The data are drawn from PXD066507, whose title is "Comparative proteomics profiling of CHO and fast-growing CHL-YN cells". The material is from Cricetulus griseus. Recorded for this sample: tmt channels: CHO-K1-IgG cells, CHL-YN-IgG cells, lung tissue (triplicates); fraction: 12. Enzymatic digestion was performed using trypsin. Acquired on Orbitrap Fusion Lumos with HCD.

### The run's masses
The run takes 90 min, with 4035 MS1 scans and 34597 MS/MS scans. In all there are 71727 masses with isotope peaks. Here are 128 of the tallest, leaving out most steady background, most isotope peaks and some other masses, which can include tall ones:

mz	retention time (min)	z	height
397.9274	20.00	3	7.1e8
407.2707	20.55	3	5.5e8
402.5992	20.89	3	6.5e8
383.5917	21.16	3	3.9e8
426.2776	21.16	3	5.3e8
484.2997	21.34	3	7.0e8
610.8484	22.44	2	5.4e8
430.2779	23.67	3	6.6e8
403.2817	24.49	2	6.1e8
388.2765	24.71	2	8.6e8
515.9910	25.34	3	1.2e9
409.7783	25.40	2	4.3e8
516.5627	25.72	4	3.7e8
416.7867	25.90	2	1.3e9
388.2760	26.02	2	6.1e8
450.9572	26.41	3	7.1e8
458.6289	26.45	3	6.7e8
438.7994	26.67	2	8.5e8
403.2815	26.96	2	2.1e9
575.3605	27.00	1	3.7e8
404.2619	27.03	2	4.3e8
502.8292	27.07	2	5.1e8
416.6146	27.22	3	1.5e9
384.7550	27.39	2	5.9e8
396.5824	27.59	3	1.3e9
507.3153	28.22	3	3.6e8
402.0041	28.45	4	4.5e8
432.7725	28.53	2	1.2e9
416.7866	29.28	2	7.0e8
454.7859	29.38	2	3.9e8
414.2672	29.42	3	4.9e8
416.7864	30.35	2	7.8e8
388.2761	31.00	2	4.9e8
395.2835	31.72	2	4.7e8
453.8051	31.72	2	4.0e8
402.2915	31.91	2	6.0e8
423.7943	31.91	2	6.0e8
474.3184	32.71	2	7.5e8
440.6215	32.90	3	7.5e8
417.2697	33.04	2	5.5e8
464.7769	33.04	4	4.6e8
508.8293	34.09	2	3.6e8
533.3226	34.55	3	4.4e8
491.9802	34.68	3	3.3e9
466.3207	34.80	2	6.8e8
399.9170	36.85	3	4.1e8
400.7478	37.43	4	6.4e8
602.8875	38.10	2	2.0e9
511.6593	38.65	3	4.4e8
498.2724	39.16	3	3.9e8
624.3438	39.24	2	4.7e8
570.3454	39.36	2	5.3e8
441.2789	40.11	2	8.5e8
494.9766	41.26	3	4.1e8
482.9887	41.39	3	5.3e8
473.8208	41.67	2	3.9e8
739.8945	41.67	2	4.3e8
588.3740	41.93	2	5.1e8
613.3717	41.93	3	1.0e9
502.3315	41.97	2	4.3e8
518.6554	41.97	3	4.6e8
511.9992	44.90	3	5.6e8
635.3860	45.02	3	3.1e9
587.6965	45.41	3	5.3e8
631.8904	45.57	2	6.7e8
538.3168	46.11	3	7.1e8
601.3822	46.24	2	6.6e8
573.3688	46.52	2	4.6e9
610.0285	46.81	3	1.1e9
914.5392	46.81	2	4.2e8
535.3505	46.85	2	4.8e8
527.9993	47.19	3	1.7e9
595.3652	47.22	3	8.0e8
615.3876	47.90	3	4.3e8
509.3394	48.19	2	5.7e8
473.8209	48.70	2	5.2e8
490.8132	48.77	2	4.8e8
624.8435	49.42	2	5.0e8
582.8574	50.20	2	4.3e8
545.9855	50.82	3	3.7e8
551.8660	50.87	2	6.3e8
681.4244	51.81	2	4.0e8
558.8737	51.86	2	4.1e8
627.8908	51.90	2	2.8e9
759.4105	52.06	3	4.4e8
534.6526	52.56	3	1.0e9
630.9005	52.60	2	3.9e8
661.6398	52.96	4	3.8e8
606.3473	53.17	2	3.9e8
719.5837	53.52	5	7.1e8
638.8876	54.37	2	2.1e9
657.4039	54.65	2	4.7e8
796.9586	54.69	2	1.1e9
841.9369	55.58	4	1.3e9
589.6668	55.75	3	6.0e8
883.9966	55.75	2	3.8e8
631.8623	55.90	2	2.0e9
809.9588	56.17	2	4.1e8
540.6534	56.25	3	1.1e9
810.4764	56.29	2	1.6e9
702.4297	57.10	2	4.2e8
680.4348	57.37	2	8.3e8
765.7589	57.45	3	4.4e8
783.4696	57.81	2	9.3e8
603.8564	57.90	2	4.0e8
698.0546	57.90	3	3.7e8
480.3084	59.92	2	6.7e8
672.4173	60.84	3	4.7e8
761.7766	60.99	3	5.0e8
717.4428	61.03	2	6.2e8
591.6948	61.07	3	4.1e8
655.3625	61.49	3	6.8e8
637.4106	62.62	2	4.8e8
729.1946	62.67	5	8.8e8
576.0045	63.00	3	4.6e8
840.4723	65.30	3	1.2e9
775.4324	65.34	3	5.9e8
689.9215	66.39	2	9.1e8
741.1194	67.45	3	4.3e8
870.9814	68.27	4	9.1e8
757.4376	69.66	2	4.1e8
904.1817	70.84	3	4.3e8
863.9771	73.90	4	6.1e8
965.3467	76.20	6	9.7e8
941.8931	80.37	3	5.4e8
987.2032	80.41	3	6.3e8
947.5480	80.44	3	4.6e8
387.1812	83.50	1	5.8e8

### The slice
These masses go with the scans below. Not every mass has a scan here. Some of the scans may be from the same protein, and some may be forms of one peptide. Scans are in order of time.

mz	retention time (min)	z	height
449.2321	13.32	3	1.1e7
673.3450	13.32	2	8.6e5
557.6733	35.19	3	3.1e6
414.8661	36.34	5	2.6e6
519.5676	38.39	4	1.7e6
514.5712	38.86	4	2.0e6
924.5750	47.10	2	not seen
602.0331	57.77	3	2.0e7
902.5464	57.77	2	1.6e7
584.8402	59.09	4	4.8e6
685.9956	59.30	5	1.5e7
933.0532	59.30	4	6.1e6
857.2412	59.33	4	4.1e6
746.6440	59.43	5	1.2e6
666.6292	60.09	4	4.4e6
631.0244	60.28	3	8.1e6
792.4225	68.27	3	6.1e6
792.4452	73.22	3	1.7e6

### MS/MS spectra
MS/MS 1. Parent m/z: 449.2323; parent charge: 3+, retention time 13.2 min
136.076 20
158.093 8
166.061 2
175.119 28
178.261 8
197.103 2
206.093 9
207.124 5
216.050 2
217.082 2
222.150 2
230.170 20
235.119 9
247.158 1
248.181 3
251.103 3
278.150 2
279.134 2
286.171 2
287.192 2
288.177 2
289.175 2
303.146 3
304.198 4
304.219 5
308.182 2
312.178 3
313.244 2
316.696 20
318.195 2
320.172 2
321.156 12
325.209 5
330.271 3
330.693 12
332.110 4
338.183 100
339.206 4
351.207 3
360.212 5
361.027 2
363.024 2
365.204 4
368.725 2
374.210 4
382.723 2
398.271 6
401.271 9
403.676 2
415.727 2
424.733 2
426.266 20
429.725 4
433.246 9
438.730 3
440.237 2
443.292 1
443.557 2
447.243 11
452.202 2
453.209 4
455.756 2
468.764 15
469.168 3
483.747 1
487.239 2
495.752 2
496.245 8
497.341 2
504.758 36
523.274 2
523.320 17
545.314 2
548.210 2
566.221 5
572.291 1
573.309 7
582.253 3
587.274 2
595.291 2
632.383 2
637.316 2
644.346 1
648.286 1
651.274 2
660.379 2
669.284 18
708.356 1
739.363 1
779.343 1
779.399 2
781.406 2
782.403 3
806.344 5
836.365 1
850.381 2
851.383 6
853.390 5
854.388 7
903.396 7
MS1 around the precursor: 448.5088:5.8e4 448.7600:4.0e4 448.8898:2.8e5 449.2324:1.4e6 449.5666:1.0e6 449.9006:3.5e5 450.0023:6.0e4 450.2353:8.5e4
Candidate: (+229.16)-GRPHSEDYR
ID confidence: near certain, 99%
Protein: inorganic diphosphatase (LOC100756805, A0A8C2M1F1)
Peak labels: imm. Y (136.076), y1-NH3 (158.093), y1 (175.119), int(PH-CO) (207.124), int(SE) (217.082), b2 2+ (222.150), whole tag (230.170), int(PH) (235.119), b1 (287.192), y2-H2O (320.172), y2-NH3 (321.156), b4-NH3 2+ (330.693), int(SED) (332.110), y2 (338.183), b4 2+ (339.206), b5-NH3 2+ (374.210), b5 2+ (382.723), y6 2+ (403.676), b2-NH3 (426.266), b6-NH3 2+ (438.730), b2 (443.292), parent-NH3 3+ (443.557), b6 2+ (447.243), y7 2+ (452.202), y3 (453.209), int(HSED) (469.168), b7-H2O 2+ (495.752), b7-NH3 2+ (496.245), b7 2+ (504.758), b3-NH3 (523.320), int(PHSED) (566.221), y4 (582.253), y5-H2O (651.274), b4-NH3 (660.379), y5 (669.284), y6 (806.344), y7 (903.396)

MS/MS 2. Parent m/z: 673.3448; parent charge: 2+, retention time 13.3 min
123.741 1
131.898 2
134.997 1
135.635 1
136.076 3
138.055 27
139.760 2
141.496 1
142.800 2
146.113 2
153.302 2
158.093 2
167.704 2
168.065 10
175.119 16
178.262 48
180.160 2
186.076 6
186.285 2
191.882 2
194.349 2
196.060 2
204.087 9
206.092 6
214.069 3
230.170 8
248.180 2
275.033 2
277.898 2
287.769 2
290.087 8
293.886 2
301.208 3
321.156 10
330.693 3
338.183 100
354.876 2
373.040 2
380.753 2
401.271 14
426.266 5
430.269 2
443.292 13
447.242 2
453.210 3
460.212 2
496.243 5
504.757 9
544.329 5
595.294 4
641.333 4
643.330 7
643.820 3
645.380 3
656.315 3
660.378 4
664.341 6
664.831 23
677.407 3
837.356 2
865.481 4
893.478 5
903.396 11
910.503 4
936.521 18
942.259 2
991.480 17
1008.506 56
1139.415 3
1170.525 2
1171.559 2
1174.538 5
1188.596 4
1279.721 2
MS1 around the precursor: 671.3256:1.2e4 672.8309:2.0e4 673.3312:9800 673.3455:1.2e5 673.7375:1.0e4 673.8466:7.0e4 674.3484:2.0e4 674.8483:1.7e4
Same neutral mass as scan 1, in a different charge state and at about the same time. Shared peaks include scan 1's b2, b6 2+, b7 2+, y1, y2, y3 and y7.
Candidate: (+229.16)-GRPHSEDYR
ID confidence: near certain, 98%
Protein: inorganic diphosphatase (LOC100756805, A0A8C2M1F1)
Peak labels: imm. Y (136.076), y1-NH3 (158.093), y1 (175.119), whole tag (230.170), y2-NH3 (321.156), b4-NH3 2+ (330.693), y2 (338.183), b2-NH3 (426.266), b2 (443.292), b6 2+ (447.242), y3 (453.210), b7-NH3 2+ (496.243), b7 2+ (504.757), b4-NH3 (660.378), parent-H2O 2+ (664.341), parent-NH3 2+ (664.831), b4 (677.407), a6 (865.481), b6 (893.478), y7 (903.396), b7-NH3 (991.480), b7 (1008.506), b8 (1171.559)

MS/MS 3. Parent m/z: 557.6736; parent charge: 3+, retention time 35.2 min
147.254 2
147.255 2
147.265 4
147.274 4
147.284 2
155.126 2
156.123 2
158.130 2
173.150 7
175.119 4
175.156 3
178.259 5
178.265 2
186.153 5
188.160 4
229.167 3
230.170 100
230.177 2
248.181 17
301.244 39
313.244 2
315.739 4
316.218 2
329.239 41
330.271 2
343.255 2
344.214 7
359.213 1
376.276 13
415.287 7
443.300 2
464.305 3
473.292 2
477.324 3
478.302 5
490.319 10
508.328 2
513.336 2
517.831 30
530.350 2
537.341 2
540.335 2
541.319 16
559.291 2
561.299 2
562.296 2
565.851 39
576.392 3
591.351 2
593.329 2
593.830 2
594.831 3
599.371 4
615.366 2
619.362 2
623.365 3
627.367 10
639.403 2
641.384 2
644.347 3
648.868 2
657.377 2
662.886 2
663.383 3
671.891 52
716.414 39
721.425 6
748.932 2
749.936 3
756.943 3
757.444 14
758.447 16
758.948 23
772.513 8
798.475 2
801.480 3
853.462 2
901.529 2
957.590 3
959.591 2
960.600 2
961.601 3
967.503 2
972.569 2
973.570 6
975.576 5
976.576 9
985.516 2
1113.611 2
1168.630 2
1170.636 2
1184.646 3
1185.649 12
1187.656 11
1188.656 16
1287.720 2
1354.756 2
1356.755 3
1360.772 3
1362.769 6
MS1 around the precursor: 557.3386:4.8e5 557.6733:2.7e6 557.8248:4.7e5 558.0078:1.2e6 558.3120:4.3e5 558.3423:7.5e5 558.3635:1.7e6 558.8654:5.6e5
Candidate: (+229.16)-VPDGK(+229.16)PENK(+229.16)
ID confidence: near certain, 99%
Protein: inorganic diphosphatase (LOC100756805, A0A8C2M1F1)
Peak labels: whole tag (230.170), a1 (301.244), b1 (329.239), y1 (376.276), int(GK(+229.16)) (415.287), y2-NH3 (473.292), b5 2+ (478.302), y2 (490.319), y5 2+ (537.341), b3 (541.319), y6 2+ (565.851), b7 2+ (591.351), y3 (619.362), y7 2+ (623.365), int(PDGK(+229.16)) (627.367), int(GK(+229.16)PE) (641.384), y8-H2O 2+ (662.886), y8-NH3 2+ (663.383), y8 2+ (671.891), y4 (716.414), int(PDGK(+229.16)PE) (853.462)

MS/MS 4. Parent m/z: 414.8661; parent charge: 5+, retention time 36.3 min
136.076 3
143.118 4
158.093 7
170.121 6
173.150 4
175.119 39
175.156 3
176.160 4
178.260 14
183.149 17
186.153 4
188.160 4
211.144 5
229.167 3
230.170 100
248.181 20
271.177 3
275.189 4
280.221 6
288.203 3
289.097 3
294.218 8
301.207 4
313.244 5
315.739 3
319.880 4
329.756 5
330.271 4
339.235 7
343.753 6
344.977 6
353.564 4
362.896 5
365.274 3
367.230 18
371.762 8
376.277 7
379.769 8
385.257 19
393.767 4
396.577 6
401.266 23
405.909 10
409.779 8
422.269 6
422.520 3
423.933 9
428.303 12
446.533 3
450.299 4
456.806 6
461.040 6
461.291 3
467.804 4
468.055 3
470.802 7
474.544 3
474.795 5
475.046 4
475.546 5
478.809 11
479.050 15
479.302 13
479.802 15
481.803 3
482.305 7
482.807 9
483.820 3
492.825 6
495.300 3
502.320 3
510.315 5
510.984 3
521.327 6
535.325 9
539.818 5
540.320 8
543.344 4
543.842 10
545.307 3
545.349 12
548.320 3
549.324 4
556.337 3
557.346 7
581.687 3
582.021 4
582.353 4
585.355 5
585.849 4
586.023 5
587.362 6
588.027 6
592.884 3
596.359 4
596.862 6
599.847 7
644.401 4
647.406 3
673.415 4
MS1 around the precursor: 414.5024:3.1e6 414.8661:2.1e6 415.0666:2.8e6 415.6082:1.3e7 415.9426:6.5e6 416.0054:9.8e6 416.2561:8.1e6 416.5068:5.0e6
Candidate: (+229.16)-K(+229.16)VDREELK(+229.16)PIR
ID confidence: near certain, 99%
Protein: Carnitine O-palmitoyltransferase 1, liver isoform (Cpt1a, A0A8C2QKQ4)
Peak labels: y1-NH3 (158.093), y1 (175.119), whole tag (230.170), y2-NH3 (271.177), y2 (288.203), b1 2+ (294.218), b4 3+ (319.880), b2 2+ (343.753), b5 3+ (362.896), y4 2+ (371.762), y3 (385.257), b3 2+ (401.266), b6 3+ (405.909), y8 3+ (423.933), y5 2+ (428.303), b4-NH3 2+ (470.802), y6-H2O 2+ (483.820), y6 2+ (492.825), y10 3+ (495.300), b5-NH3 2+ (535.325), b5 2+ (543.842), y7 2+ (557.346), b6-NH3 2+ (599.847)

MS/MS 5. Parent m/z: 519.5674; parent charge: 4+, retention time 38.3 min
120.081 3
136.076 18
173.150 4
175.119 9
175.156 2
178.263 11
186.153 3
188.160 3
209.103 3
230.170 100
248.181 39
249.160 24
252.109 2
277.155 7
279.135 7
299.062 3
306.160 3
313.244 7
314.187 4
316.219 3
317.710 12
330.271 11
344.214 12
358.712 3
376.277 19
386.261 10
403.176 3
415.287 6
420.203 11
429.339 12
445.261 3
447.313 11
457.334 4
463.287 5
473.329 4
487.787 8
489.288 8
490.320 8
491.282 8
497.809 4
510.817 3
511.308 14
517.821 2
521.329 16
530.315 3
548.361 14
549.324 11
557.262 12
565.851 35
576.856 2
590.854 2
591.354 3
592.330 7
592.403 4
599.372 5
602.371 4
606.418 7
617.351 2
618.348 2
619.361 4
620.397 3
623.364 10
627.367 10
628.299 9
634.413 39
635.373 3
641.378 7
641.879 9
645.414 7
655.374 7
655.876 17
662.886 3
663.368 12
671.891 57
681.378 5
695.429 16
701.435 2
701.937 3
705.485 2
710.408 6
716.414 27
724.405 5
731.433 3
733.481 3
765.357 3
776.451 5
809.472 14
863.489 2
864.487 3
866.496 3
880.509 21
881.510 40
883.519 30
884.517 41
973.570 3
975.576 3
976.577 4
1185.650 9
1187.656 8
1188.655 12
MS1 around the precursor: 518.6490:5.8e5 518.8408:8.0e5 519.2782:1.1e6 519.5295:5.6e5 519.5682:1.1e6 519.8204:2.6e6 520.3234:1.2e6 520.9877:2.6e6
Relative to scan 3, this peptide measures about 404.24 Da heavier. Shared peaks include scan 3's y1, y2, y3, y4, y6 2+, y7 2+ and y8 2+. Shifted by that mass: that scan's b1 to 733.481 (b4 here).
Candidate: LYK(+229.16)VPDGK(+229.16)PENK(+229.16)
ID confidence: near certain, 99%
Protein: inorganic diphosphatase (LOC100756805, A0A8C2M1F1)
Peak labels: imm. Y (136.076), whole tag (230.170), a2 (249.160), b2 (277.155), b3 2+ (317.710), y4 2+ (358.712), y1 (376.277), y2 (490.320), int(DGK(+229.16)) (530.315), y6 2+ (565.851), a3 (606.418), y3 (619.361), int(YK(+229.16)V) (620.397), y7 2+ (623.364), int(PDGK(+229.16)) (627.367), b3 (634.413), int(GK(+229.16)PE) (641.378), y8-H2O 2+ (662.886), y8 2+ (671.891), a4 (705.485), y4 (716.414), b4 (733.481)

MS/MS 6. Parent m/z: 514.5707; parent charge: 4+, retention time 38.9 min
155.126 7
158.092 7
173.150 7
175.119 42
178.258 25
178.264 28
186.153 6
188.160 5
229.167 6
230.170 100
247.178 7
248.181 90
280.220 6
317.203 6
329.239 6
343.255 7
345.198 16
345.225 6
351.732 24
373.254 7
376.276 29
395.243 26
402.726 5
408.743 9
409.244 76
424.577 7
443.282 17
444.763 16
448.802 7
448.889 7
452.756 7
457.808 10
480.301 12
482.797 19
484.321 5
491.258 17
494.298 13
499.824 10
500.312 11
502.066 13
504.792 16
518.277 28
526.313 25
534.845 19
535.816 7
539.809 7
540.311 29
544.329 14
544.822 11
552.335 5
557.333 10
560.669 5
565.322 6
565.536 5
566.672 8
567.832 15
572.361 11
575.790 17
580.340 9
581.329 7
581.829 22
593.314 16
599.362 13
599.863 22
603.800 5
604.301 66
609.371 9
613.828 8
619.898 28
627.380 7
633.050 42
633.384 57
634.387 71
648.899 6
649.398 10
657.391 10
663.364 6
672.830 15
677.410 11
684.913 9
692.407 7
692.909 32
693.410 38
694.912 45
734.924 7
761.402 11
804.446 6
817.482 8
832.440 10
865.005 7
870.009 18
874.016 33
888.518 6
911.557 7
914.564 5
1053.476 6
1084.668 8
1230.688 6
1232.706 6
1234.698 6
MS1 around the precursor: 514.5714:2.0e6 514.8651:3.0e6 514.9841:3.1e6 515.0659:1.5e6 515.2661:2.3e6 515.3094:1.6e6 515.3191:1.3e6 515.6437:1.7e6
Candidate: (+229.16)-K(+229.16)DDAVTAYK(+229.16)K(+229.16)
ID confidence: near certain, 99%
Protein: Polymerase delta-interacting protein 3 (Poldip3, A0A8C2LGW2)
Peak labels: whole tag (230.170), b2 2+ (351.732), y1 (376.276), b3 2+ (409.244), b4 2+ (444.763), y3 2+ (448.802), y4 2+ (484.321), b5 2+ (494.298), y5 2+ (534.845), b6-H2O 2+ (535.816), b6 2+ (544.822), b9 3+ (560.669), b7 2+ (580.340), y7 2+ (619.898), y8 2+ (677.410), y9 2+ (734.924), b3 (817.482), b4 (888.518)

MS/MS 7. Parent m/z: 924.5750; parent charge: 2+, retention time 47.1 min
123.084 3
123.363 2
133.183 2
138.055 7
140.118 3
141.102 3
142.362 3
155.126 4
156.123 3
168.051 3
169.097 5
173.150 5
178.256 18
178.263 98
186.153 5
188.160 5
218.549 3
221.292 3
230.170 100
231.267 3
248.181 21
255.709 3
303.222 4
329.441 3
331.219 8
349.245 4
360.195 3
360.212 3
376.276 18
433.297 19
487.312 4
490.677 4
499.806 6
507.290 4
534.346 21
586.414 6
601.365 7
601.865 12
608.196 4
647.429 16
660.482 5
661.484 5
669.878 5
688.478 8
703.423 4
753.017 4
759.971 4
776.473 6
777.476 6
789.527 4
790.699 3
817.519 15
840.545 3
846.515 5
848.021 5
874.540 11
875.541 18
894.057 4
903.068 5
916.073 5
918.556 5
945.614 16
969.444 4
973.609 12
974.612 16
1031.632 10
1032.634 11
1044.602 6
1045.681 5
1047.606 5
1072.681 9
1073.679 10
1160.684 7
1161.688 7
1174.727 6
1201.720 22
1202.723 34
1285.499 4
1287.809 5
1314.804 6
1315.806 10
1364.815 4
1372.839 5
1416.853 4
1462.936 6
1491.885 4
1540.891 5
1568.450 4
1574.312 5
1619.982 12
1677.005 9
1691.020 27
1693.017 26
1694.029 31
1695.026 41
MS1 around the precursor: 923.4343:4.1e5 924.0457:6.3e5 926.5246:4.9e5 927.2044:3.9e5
Candidate: (+229.16)-TK(+229.16)EGVVEITGK(+229.16)
ID confidence: near certain, 99%
Protein: Heat shock protein beta-1 (Hspb1, A0A8C2QII0)
Peak labels: whole tag (230.170), a1 (303.222), b1 (331.219), y1 (376.276), y2 (433.297), b5 2+ (487.312), y3 (534.346), b7 2+ (601.365), y4 (647.429), a2 (660.482), b2 (688.478), y5 (776.473), a3 (789.527), b3 (817.519), b4 (874.540), y6 (875.541), a5 (945.614), b5 (973.609), y7 (974.612), y8 (1031.632), y8 13C (1032.634), b6 (1072.681), b6 13C (1073.679), y9 (1160.684), y9 13C (1161.688), b7 (1201.720), b8 (1314.804)

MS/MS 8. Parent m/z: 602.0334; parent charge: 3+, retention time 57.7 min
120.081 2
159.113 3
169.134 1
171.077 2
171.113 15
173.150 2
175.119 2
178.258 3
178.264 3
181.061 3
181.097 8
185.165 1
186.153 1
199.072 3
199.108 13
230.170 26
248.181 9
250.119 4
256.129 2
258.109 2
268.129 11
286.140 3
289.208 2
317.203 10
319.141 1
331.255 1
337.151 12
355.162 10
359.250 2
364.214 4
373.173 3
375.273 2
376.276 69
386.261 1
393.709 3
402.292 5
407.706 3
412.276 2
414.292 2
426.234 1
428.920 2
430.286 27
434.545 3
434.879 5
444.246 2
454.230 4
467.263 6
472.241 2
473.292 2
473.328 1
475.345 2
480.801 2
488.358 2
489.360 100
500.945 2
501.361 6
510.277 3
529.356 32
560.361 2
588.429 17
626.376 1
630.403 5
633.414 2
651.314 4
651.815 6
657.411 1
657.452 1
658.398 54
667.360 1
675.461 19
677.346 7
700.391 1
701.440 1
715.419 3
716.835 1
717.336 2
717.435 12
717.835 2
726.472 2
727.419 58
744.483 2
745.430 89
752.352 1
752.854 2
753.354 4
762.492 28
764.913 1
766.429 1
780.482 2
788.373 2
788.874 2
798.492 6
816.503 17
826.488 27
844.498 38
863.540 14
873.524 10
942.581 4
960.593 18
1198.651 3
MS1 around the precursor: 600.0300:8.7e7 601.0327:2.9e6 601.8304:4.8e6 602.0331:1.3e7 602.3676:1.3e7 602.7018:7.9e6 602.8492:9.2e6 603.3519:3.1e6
Candidate: (+229.16)-SLVESVPTSSVIK(+229.16)
ID confidence: near certain, 99%
Protein: inorganic diphosphatase (LOC100756805, A0A8C2M1F1)
Peak labels: int(PT-CO) (171.113), int(PT-H2O) (181.097), int(PT) (199.108), whole tag (230.170), int(PTS-H2O) (268.129), int(PTS) (286.140), a1 (289.208), b1 (317.203), y1-NH3 (359.250), int(PTSS) (373.173), y1 (376.276), a2 (402.292), b2-H2O (412.276), b2 (430.286), int(PTSSV) (472.241), y7 2+ (480.801), y2 (489.360), a3 (501.361), b3 (529.356), y3 (588.429), a4 (630.403), y4-H2O (657.452), b4 (658.398), y4 (675.461), a5 (717.435), b5-H2O (727.419), y5-H2O (744.483), b5 (745.430), y5 (762.492), a6 (816.503), b6-H2O (826.488), b6 (844.498), y6 (863.540), y7-H2O (942.581), y7 (960.593), b10-H2O (1198.651)

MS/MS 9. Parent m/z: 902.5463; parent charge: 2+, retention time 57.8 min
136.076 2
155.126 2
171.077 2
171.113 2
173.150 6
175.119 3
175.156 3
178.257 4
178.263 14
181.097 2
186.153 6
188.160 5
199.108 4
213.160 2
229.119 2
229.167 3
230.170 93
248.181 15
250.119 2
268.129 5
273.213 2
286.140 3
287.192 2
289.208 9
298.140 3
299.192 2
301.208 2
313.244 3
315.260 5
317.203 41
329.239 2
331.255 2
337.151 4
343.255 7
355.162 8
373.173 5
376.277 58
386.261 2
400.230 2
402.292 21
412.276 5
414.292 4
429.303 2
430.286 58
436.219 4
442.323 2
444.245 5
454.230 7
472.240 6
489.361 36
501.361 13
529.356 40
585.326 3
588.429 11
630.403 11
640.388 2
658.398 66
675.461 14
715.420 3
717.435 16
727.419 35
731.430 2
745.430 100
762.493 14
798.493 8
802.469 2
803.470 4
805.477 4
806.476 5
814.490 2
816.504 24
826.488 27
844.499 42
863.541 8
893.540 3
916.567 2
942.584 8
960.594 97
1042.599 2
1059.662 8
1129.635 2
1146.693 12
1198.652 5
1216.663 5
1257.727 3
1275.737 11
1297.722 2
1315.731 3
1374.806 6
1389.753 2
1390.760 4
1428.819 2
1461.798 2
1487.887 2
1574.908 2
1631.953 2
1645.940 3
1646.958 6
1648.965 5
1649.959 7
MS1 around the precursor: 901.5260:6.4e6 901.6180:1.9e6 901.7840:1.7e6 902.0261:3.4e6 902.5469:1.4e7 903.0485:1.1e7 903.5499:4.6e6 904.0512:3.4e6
Same neutral mass as scan 8, at another charge and at about the same time. Shared peaks include scan 8's b6, y1, y2, y3, y4, y5, y6 and y7.
Candidate: (+229.16)-SLVESVPTSSVIK(+229.16)
ID confidence: near certain, 99%
Protein: inorganic diphosphatase (LOC100756805, A0A8C2M1F1)
Peak labels: int(PT-CO) (171.113), int(PT-H2O) (181.097), int(PT) (199.108), int(LV) (213.160), int(VE) (229.119), whole tag (230.170), int(PTS-H2O) (268.129), int(PTS) (286.140), a1 (289.208), b1 (317.203), int(PTSS) (373.173), y1 (376.277), a2 (402.292), b2-H2O (412.276), b2 (430.286), int(PTSSV) (472.240), y2 (489.361), a3 (501.361), b3 (529.356), int(PTSSVI) (585.326), y3 (588.429), a4 (630.403), b4-H2O (640.388), b4 (658.398), y4 (675.461), a5 (717.435), b5-H2O (727.419), b5 (745.430), y5 (762.493), a6 (816.504), b6-H2O (826.488), b6 (844.499), y6 (863.541), parent-H2O 2+ (893.540), y7-H2O (942.584), y7 (960.594), b8 (1042.599), y8 (1059.662), b9 (1129.635), y9 (1146.693), b10-H2O (1198.652), b10 (1216.663), y10-H2O (1257.727), y10 (1275.737), b11-H2O (1297.722), b11 (1315.731), y11 (1374.806), b12 (1428.819), y12 (1487.887)

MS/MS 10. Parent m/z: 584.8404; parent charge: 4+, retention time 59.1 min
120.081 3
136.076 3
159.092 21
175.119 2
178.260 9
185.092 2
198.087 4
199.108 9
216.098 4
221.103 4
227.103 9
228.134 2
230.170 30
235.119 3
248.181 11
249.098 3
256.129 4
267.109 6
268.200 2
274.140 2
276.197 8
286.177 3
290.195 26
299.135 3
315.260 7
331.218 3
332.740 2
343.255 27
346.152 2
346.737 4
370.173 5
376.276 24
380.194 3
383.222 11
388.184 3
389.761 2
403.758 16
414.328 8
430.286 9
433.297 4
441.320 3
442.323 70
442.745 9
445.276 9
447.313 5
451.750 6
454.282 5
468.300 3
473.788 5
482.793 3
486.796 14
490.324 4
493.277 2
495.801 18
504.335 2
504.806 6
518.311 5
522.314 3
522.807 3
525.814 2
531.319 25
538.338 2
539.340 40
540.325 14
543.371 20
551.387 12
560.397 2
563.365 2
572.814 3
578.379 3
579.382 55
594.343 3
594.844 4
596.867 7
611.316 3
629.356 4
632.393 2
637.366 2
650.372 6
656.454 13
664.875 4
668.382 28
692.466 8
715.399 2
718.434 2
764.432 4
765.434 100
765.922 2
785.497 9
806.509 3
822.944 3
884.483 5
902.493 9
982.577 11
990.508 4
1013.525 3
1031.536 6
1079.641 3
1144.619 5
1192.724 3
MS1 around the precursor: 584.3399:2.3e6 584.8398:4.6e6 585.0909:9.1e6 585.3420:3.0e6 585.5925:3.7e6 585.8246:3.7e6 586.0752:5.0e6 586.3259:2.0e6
Candidate: (+229.16)-LVHINTTALLEHPEYK(+229.16)
ID confidence: near certain, 99%
Protein: FAST kinase domain-containing protein 4 (Tbrg4, G3HMC7)
Peak labels: imm. Y (136.076), int(NT-H2O) (198.087), int(PE-CO) (199.108), int(NT) (216.098), int(PE) (227.103), int(IN) (228.134), whole tag (230.170), int(HP) (235.119), int(EH-H2O) (249.098), int(TTA-H2O) (256.129), int(EH) (267.109), int(TTA) (274.140), int(TAL) (286.177), b3 2+ (290.195), a1 (315.260), b1 (343.255), b4 2+ (346.737), y1 (376.276), int(LEH) (380.194), y4 2+ (383.222), int(NTTA) (388.184), b5 2+ (403.758), a2 (414.328), b2 (442.323), y5-H2O 2+ (442.745), b6-H2O 2+ (445.276), y5 2+ (451.750), b6 2+ (454.282), int(LLEH) (493.277), b7-H2O 2+ (495.801), b7 2+ (504.806), y2-NH3 (522.314), b8-H2O 2+ (531.319), y2 (539.340), b8 2+ (540.325), a3 (551.387), y7 2+ (572.814), b3 (579.382), b9 2+ (596.867), y8 2+ (629.356), y3-H2O (650.372), y9 2+ (664.875), y3 (668.382), b4 (692.466), y10 2+ (715.399), y4 (765.434), y11 2+ (765.922), b5 (806.509), y12 2+ (822.944), y5-H2O (884.483), y5 (902.493), y6-H2O (1013.525), y6 (1031.536), b8 (1079.641), y7 (1144.619), b9 (1192.724)

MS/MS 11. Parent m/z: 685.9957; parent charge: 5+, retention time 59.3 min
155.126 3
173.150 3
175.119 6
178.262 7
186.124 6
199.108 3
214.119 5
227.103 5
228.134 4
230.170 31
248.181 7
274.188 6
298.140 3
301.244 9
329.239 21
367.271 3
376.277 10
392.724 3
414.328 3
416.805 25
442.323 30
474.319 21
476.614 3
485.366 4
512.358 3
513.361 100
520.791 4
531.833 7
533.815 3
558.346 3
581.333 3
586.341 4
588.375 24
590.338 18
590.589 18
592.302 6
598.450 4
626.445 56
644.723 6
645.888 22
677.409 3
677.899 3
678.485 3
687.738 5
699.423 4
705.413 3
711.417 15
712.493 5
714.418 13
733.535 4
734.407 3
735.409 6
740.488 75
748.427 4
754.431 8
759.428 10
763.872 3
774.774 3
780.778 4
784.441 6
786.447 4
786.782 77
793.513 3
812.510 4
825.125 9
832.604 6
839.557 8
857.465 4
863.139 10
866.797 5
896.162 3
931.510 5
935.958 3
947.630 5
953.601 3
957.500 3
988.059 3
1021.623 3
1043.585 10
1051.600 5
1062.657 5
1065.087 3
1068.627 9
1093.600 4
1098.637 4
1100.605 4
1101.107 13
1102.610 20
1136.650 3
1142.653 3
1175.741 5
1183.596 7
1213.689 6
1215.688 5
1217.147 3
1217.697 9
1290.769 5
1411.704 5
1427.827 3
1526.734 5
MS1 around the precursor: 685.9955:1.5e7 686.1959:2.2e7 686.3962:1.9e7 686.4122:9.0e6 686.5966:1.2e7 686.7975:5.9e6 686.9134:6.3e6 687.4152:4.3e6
Candidate: (+229.16)-VIAINVNDPEAEK(+229.16)FHDIDDVK(+229.16)K(+229.16)
ID confidence: near certain, 99%
Protein: inorganic diphosphatase (LOC100756805, A0A8C2M1F1)
Peak labels: int(NV-CO) (186.124), int(PE-CO) (199.108), int(NV) (214.119), int(PE) (227.103), int(IN) (228.134), whole tag (230.170), int(PEA) (298.140), a1 (301.244), b1 (329.239), y2 2+ (367.271), y1 (376.277), a2 (414.328), y3 2+ (416.805), b2 (442.323), y4 2+ (474.319), y8 3+ (476.614), a3 (485.366), b3 (513.361), y5 2+ (531.833), int(AEK(+229.16)) (558.346), y6 2+ (588.375), a4 (598.450), b4 (626.445), y10 3+ (644.723), y7 2+ (645.888), y11 3+ (687.738), y8-H2O 2+ (705.413), y12 3+ (711.417), a5 (712.493), y8 2+ (714.418), y2 (733.535), b5 (740.488), y13 3+ (754.431), int(PEAEK(+229.16)) (784.441), y14 3+ (786.782), y15 3+ (825.125), y3 (832.604), b6 (839.557), y16 3+ (863.139), y17 3+ (896.162), int(PEAEK(+229.16)F) (931.510), y4 (947.630), b7 (953.601), b8-NH3 (1051.600), y5 (1062.657), b8 (1068.627), parent 3+ (1142.653), y6 (1175.741), y7 (1290.769), y8 (1427.827)

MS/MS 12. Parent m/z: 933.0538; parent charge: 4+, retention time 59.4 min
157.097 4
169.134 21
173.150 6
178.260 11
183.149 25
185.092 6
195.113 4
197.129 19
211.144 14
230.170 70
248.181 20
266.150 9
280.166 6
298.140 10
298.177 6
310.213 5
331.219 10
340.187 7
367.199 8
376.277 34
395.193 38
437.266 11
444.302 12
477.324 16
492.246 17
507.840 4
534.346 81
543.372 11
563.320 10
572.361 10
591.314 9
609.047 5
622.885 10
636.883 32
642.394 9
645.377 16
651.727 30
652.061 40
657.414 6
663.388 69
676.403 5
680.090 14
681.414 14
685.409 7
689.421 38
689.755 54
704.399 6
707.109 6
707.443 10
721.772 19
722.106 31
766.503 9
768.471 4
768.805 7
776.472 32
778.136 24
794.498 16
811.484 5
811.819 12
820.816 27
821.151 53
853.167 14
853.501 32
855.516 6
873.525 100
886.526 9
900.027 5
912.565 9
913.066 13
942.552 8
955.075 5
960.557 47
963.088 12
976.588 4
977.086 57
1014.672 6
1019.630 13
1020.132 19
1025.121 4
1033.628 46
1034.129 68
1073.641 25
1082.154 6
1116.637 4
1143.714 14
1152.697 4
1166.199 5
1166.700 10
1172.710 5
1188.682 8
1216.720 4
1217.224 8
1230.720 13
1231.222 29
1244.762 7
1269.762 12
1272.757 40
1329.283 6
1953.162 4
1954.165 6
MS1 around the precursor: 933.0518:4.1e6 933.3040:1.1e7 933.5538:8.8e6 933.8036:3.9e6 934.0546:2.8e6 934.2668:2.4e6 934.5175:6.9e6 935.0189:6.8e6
Candidate: (+229.16)-TLVNK(+229.16)EEPPK(+229.16)ELPPAEPVLSPLEGTK(+229.16)
ID confidence: near certain, 99%
Protein: Polymerase delta-interacting protein 3 (Poldip3, A0A8C2LGW2)
Peak labels: int(SP-CO) (157.097), int(PV-CO) (169.134), int(LP-CO) (183.149), int(SP) (185.092), int(PP) (195.113), int(PV) (197.129), int(LP) (211.144), whole tag (230.170), int(PPA) (266.150), int(LSP-H2O) (280.166), int(PAE) (298.140), int(LSP) (298.177), int(PVL) (310.213), b1 (331.219), int(ELP) (340.187), y1 (376.277), int(PPAE) (395.193), y6 2+ (437.266), b2 (444.302), y2 (477.324), int(PPAEP) (492.246), b5 2+ (507.840), y3 (534.346), b3 (543.372), b6 2+ (572.361), int(PPAEPV) (591.314), b7 2+ (636.883), y4-H2O (645.377), b11 3+ (651.727), b11 3+ 13C (652.061), b4 (657.414), y4 (663.388), b8-H2O 2+ (676.403), int(EPPK(+229.16)) (681.414), b8 2+ (685.409), b12 3+ (689.421), b12 3+ 13C (689.755), b13 3+ (721.772), b13 3+ 13C (722.106), y5 (776.472), int(PPK(+229.16)EL) (794.498), b16 3+ (820.816), b16 3+ 13C (821.151), b17 3+ (853.167), b17 3+ 13C (853.501), y6-H2O (855.516), y6 (873.525), b10 2+ (912.565), b10 2+ 13C (913.066), y7-H2O (942.552), y7 (960.557), b11 2+ (977.086), b5 (1014.672), b12-NH3 2+ (1025.121), b12 2+ (1033.628), b12 2+ 13C (1034.129), y8 (1073.641), b13 2+ (1082.154), b6 (1143.714), b15 2+ (1166.199), b15 2+ 13C (1166.700), y9 (1172.710), b16 2+ (1230.720), b16 2+ 13C (1231.222), a7 (1244.762), y10 (1269.762), b7 (1272.757), b11 (1953.162), b11 13C (1954.165)

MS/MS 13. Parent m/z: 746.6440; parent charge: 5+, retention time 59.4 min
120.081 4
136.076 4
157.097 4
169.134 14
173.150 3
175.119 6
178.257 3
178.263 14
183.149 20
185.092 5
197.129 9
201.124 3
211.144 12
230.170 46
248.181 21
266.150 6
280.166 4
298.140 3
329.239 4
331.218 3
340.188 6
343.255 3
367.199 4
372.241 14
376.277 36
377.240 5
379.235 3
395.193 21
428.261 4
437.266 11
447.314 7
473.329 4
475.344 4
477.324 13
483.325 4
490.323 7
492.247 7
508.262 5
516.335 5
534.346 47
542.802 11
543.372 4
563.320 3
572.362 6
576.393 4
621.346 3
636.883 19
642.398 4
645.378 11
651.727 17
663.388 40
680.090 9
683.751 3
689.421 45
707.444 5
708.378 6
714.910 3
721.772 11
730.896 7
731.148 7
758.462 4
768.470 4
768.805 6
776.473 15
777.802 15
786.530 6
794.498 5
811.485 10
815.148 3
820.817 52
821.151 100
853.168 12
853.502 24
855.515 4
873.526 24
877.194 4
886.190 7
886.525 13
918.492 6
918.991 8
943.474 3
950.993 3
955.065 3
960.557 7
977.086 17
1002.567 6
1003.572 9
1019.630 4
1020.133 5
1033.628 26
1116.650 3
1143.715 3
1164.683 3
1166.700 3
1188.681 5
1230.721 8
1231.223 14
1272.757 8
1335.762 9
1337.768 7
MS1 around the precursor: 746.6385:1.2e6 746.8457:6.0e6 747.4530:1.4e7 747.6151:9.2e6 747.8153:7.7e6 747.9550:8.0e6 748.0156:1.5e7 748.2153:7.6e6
The same neutral mass as scan 12, at another charge and at about the same time. The peaks in common include scan 12's y1, y2, y3, y4, y5, y6, y6 2+ and y7.
Candidate: (+229.16)-TLVNK(+229.16)EEPPK(+229.16)ELPPAEPVLSPLEGTK(+229.16)
ID confidence: near certain, 99%
Protein: Polymerase delta-interacting protein 3 (Poldip3, A0A8C2LGW2)
Peak labels: int(SP-CO) (157.097), int(PV-CO) (169.134), int(LP-CO) (183.149), int(SP) (185.092), int(PV) (197.129), int(LS) (201.124), int(LP) (211.144), whole tag (230.170), int(PPA) (266.150), int(PAE) (298.140), b1 (331.218), int(ELP) (340.188), y1 (376.277), int(LPPA) (379.235), int(PPAE) (395.193), y6-H2O 2+ (428.261), y6 2+ (437.266), y2 (477.324), int(PPAEP) (492.247), y3-H2O (516.335), y3 (534.346), b3 (543.372), b6 2+ (572.362), b7 2+ (636.883), y4-H2O (645.378), b11 3+ (651.727), y4 (663.388), b12 3+ (689.421), b13 3+ (721.772), y5-H2O (758.462), y5 (776.473), b15 3+ (777.802), int(PPK(+229.16)EL) (794.498), b16 3+ (820.817), b16 3+ 13C (821.151), b17 3+ (853.168), b17 3+ 13C (853.502), y6-H2O (855.515), y6 (873.526), b18 3+ (886.190), b18 3+ 13C (886.525), y7 (960.557), b11 2+ (977.086), b12 2+ (1033.628), b6 (1143.715), b16 2+ (1230.721), b16 2+ 13C (1231.223), b7 (1272.757)

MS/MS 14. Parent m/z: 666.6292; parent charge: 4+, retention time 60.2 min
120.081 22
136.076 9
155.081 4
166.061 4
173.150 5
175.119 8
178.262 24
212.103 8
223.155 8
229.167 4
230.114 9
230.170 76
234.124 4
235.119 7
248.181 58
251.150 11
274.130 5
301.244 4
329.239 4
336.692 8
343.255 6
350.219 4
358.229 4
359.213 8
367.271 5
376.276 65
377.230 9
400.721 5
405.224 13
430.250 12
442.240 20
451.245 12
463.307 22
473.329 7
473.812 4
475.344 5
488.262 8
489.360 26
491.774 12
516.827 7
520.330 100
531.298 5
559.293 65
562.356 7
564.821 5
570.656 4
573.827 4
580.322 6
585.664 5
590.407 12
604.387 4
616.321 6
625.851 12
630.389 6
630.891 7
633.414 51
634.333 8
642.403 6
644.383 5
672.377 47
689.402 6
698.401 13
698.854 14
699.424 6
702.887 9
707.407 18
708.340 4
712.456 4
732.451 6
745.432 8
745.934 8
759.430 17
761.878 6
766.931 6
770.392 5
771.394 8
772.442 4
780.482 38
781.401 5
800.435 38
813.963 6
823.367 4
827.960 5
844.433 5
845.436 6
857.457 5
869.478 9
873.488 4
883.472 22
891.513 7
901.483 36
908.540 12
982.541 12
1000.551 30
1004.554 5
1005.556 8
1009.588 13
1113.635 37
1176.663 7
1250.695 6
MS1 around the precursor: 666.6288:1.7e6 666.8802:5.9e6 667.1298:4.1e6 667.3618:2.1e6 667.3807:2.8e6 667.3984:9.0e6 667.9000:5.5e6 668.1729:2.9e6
Candidate: (+229.16)-EAELQTVLHPGLHTQFLGSK(+229.16)
ID confidence: near certain, 99%
Protein: FAST kinase domain-containing protein 4 (Tbrg4, G3HMC7)
Peak labels: imm. F (120.081), int(PG) (155.081), int(QT-H2O) (212.103), y2-H2O 2+ (223.155), int(QT) (230.114), whole tag (230.170), int(HP) (235.119), int(LH) (251.150), int(VLH) (350.219), b1 (359.213), y1 (376.276), int(LHPG) (405.224), b2 (430.250), y2 (463.307), y3 (520.330), a3 (531.298), b3 (559.293), y8-H2O 2+ (564.821), y8 2+ (573.827), b9 2+ (625.851), y4 (633.414), int(PGLHTQ) (634.333), a4 (644.383), b4 (672.377), y11-H2O 2+ (698.401), b11 2+ (702.887), y11 2+ (707.407), b12 2+ (759.430), y12-H2O 2+ (766.931), a5 (772.442), y5 (780.482), b5 (800.435), b13 2+ (827.960), b14-H2O 2+ (869.478), a6 (873.488), b6-H2O (883.472), y6-NH3 (891.513), b6 (901.483), y6 (908.540), b7-H2O (982.541), b7 (1000.551), y7 (1009.588), b8 (1113.635), b9 (1250.695)

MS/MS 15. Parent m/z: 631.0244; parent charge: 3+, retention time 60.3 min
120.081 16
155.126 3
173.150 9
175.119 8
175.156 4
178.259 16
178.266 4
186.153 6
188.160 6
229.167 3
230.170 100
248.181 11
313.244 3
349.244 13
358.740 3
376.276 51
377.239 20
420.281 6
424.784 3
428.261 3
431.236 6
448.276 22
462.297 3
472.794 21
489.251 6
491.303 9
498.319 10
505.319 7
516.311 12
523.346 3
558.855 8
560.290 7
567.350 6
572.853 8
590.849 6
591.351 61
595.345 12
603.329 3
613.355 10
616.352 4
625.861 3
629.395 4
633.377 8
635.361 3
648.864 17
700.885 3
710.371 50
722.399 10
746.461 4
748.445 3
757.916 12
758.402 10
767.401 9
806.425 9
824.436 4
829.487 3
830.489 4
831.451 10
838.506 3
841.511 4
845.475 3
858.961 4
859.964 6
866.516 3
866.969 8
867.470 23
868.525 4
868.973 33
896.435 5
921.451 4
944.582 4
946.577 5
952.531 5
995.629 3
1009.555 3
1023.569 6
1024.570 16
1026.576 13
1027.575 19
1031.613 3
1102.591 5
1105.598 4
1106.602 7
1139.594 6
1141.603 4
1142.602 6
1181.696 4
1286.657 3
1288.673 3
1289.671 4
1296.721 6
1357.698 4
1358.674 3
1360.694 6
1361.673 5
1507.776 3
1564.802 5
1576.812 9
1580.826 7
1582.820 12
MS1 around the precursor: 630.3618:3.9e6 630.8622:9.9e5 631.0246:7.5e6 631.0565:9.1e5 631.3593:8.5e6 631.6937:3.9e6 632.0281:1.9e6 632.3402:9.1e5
Candidate: (+229.16)-FAFN(+0.98)GEFK(+229.16)DK(+229.16)
ID confidence: near certain, 99%
Protein: inorganic diphosphatase (LOC100756805, A0A8C2M1F1)
Peak labels: imm. F (120.081), whole tag (230.170), a1 (349.244), y1 (376.276), b1 (377.239), a2 (420.281), y3 2+ (424.784), b2 (448.276), y2 (491.303), y4 2+ (498.319), a3 (567.350), y6 2+ (591.351), b3 (595.345), y7 2+ (648.864), b8 2+ (700.885), b4 (710.371), y8 2+ (722.399), y9 2+ (757.916), b9 2+ (758.402), b6 (896.435), y4 (995.629), y6 (1181.696), y7 (1296.721)

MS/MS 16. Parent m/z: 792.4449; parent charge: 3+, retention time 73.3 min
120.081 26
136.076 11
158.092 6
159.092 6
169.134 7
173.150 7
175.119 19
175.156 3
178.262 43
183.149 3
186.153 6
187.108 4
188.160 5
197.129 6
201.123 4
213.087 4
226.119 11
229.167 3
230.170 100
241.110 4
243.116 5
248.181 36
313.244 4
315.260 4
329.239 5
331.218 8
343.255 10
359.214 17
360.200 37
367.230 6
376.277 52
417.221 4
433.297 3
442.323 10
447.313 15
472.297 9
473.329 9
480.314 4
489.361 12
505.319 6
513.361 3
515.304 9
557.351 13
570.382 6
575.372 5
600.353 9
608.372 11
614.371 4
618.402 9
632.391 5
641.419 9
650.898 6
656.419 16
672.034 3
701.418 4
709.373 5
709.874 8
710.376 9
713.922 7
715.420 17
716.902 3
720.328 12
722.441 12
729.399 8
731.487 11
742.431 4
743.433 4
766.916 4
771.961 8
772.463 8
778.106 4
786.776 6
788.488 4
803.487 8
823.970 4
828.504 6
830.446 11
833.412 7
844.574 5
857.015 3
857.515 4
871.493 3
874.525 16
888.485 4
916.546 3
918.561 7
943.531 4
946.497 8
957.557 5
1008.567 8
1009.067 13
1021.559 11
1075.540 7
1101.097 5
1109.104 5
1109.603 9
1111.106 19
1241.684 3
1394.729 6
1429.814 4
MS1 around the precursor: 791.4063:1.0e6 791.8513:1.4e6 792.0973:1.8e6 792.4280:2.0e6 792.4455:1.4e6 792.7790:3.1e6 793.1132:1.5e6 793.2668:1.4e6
Candidate: (+229.16)-ELQETLK(+229.16)ELLGSTDQGR
ID confidence: near certain, 99%
Protein: FAST kinase domain-containing protein 4 (Tbrg4, G3HMC7)
Peak labels: y1-NH3 (158.092), y1 (175.119), whole tag (230.170), a1 (331.218), b1 (359.214), y3 (360.200), b2 (472.297), b3 (600.353), b7 2+ (650.898), b8 2+ (715.420), y11 2+ (716.902), y7 (720.328), b4 (729.399), b9 2+ (771.961), b9 2+ 13C (772.463), parent-NH3 3+ (786.776), y13 2+ (823.970), b10 2+ (828.504), b5 (830.446), y8 (833.412), b11 2+ (857.015), b11 2+ 13C (857.515), y14 2+ (888.485), b6 (943.531), y9 (946.497), b14 2+ (1008.567), y16 2+ (1009.067), y10 (1075.540)

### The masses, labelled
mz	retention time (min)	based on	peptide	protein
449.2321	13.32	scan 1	(+229.16)-GRPHSEDYR	inorganic diphosphatase (A0A8C2M1F1)
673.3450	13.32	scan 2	(+229.16)-GRPHSEDYR	inorganic diphosphatase (A0A8C2M1F1)
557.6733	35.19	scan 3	(+229.16)-VPDGK(+229.16)PENK(+229.16)	inorganic diphosphatase (A0A8C2M1F1)
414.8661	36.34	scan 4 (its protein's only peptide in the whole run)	(+229.16)-K(+229.16)VDREELK(+229.16)PIR	Cpt1a (rests on one peptide)
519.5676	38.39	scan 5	LYK(+229.16)VPDGK(+229.16)PENK(+229.16)	inorganic diphosphatase (A0A8C2M1F1)
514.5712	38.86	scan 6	(+229.16)-K(+229.16)DDAVTAYK(+229.16)K(+229.16)	Poldip3
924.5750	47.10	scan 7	(+229.16)-TK(+229.16)EGVVEITGK(+229.16)	Hspb1
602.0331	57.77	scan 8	(+229.16)-SLVESVPTSSVIK(+229.16)	inorganic diphosphatase (A0A8C2M1F1)
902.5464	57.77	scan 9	(+229.16)-SLVESVPTSSVIK(+229.16)	inorganic diphosphatase (A0A8C2M1F1)
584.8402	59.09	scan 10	(+229.16)-LVHINTTALLEHPEYK(+229.16)	Tbrg4
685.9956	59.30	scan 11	(+229.16)-VIAINVNDPEAEK(+229.16)FHDIDDVK(+229.16)K(+229.16)	inorganic diphosphatase (A0A8C2M1F1)
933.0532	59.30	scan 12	(+229.16)-TLVNK(+229.16)EEPPK(+229.16)ELPPAEPVLSPLEGTK(+229.16)	Poldip3
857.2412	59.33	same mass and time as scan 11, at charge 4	(+229.16)-VIAINVNDPEAEK(+229.16)FHDIDDVK(+229.16)K(+229.16)	inorganic diphosphatase (A0A8C2M1F1)
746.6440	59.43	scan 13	(+229.16)-TLVNK(+229.16)EEPPK(+229.16)ELPPAEPVLSPLEGTK(+229.16)	Poldip3
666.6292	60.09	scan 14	(+229.16)-EAELQTVLHPGLHTQFLGSK(+229.16)	Tbrg4
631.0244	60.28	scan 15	(+229.16)-FAFN(+0.98)GEFK(+229.16)DK(+229.16)	inorganic diphosphatase (A0A8C2M1F1)
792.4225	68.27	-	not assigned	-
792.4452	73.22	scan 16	(+229.16)-ELQETLK(+229.16)ELLGSTDQGR	Tbrg4

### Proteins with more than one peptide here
- Scans 1, 2, 3, 5, 8, 9, 11 and 15: 6 peptides of inorganic diphosphatase (LOC100756805, A0A8C2M1F1). These scans cover residues 36-44, 199-220, 235-256 and 304-316 of its 329 residues.
- Scans 6, 12 and 13: 2 peptides of Polymerase delta-interacting protein 3 (Poldip3, A0A8C2LGW2). These scans cover residues 253-278 and 321-330 of its 418 residues.
- Scans 10, 14 and 16: 3 peptides of FAST kinase domain-containing protein 4 (Tbrg4, G3HMC7). These scans cover residues 422-441, 452-467 and 493-509 of its 629 residues.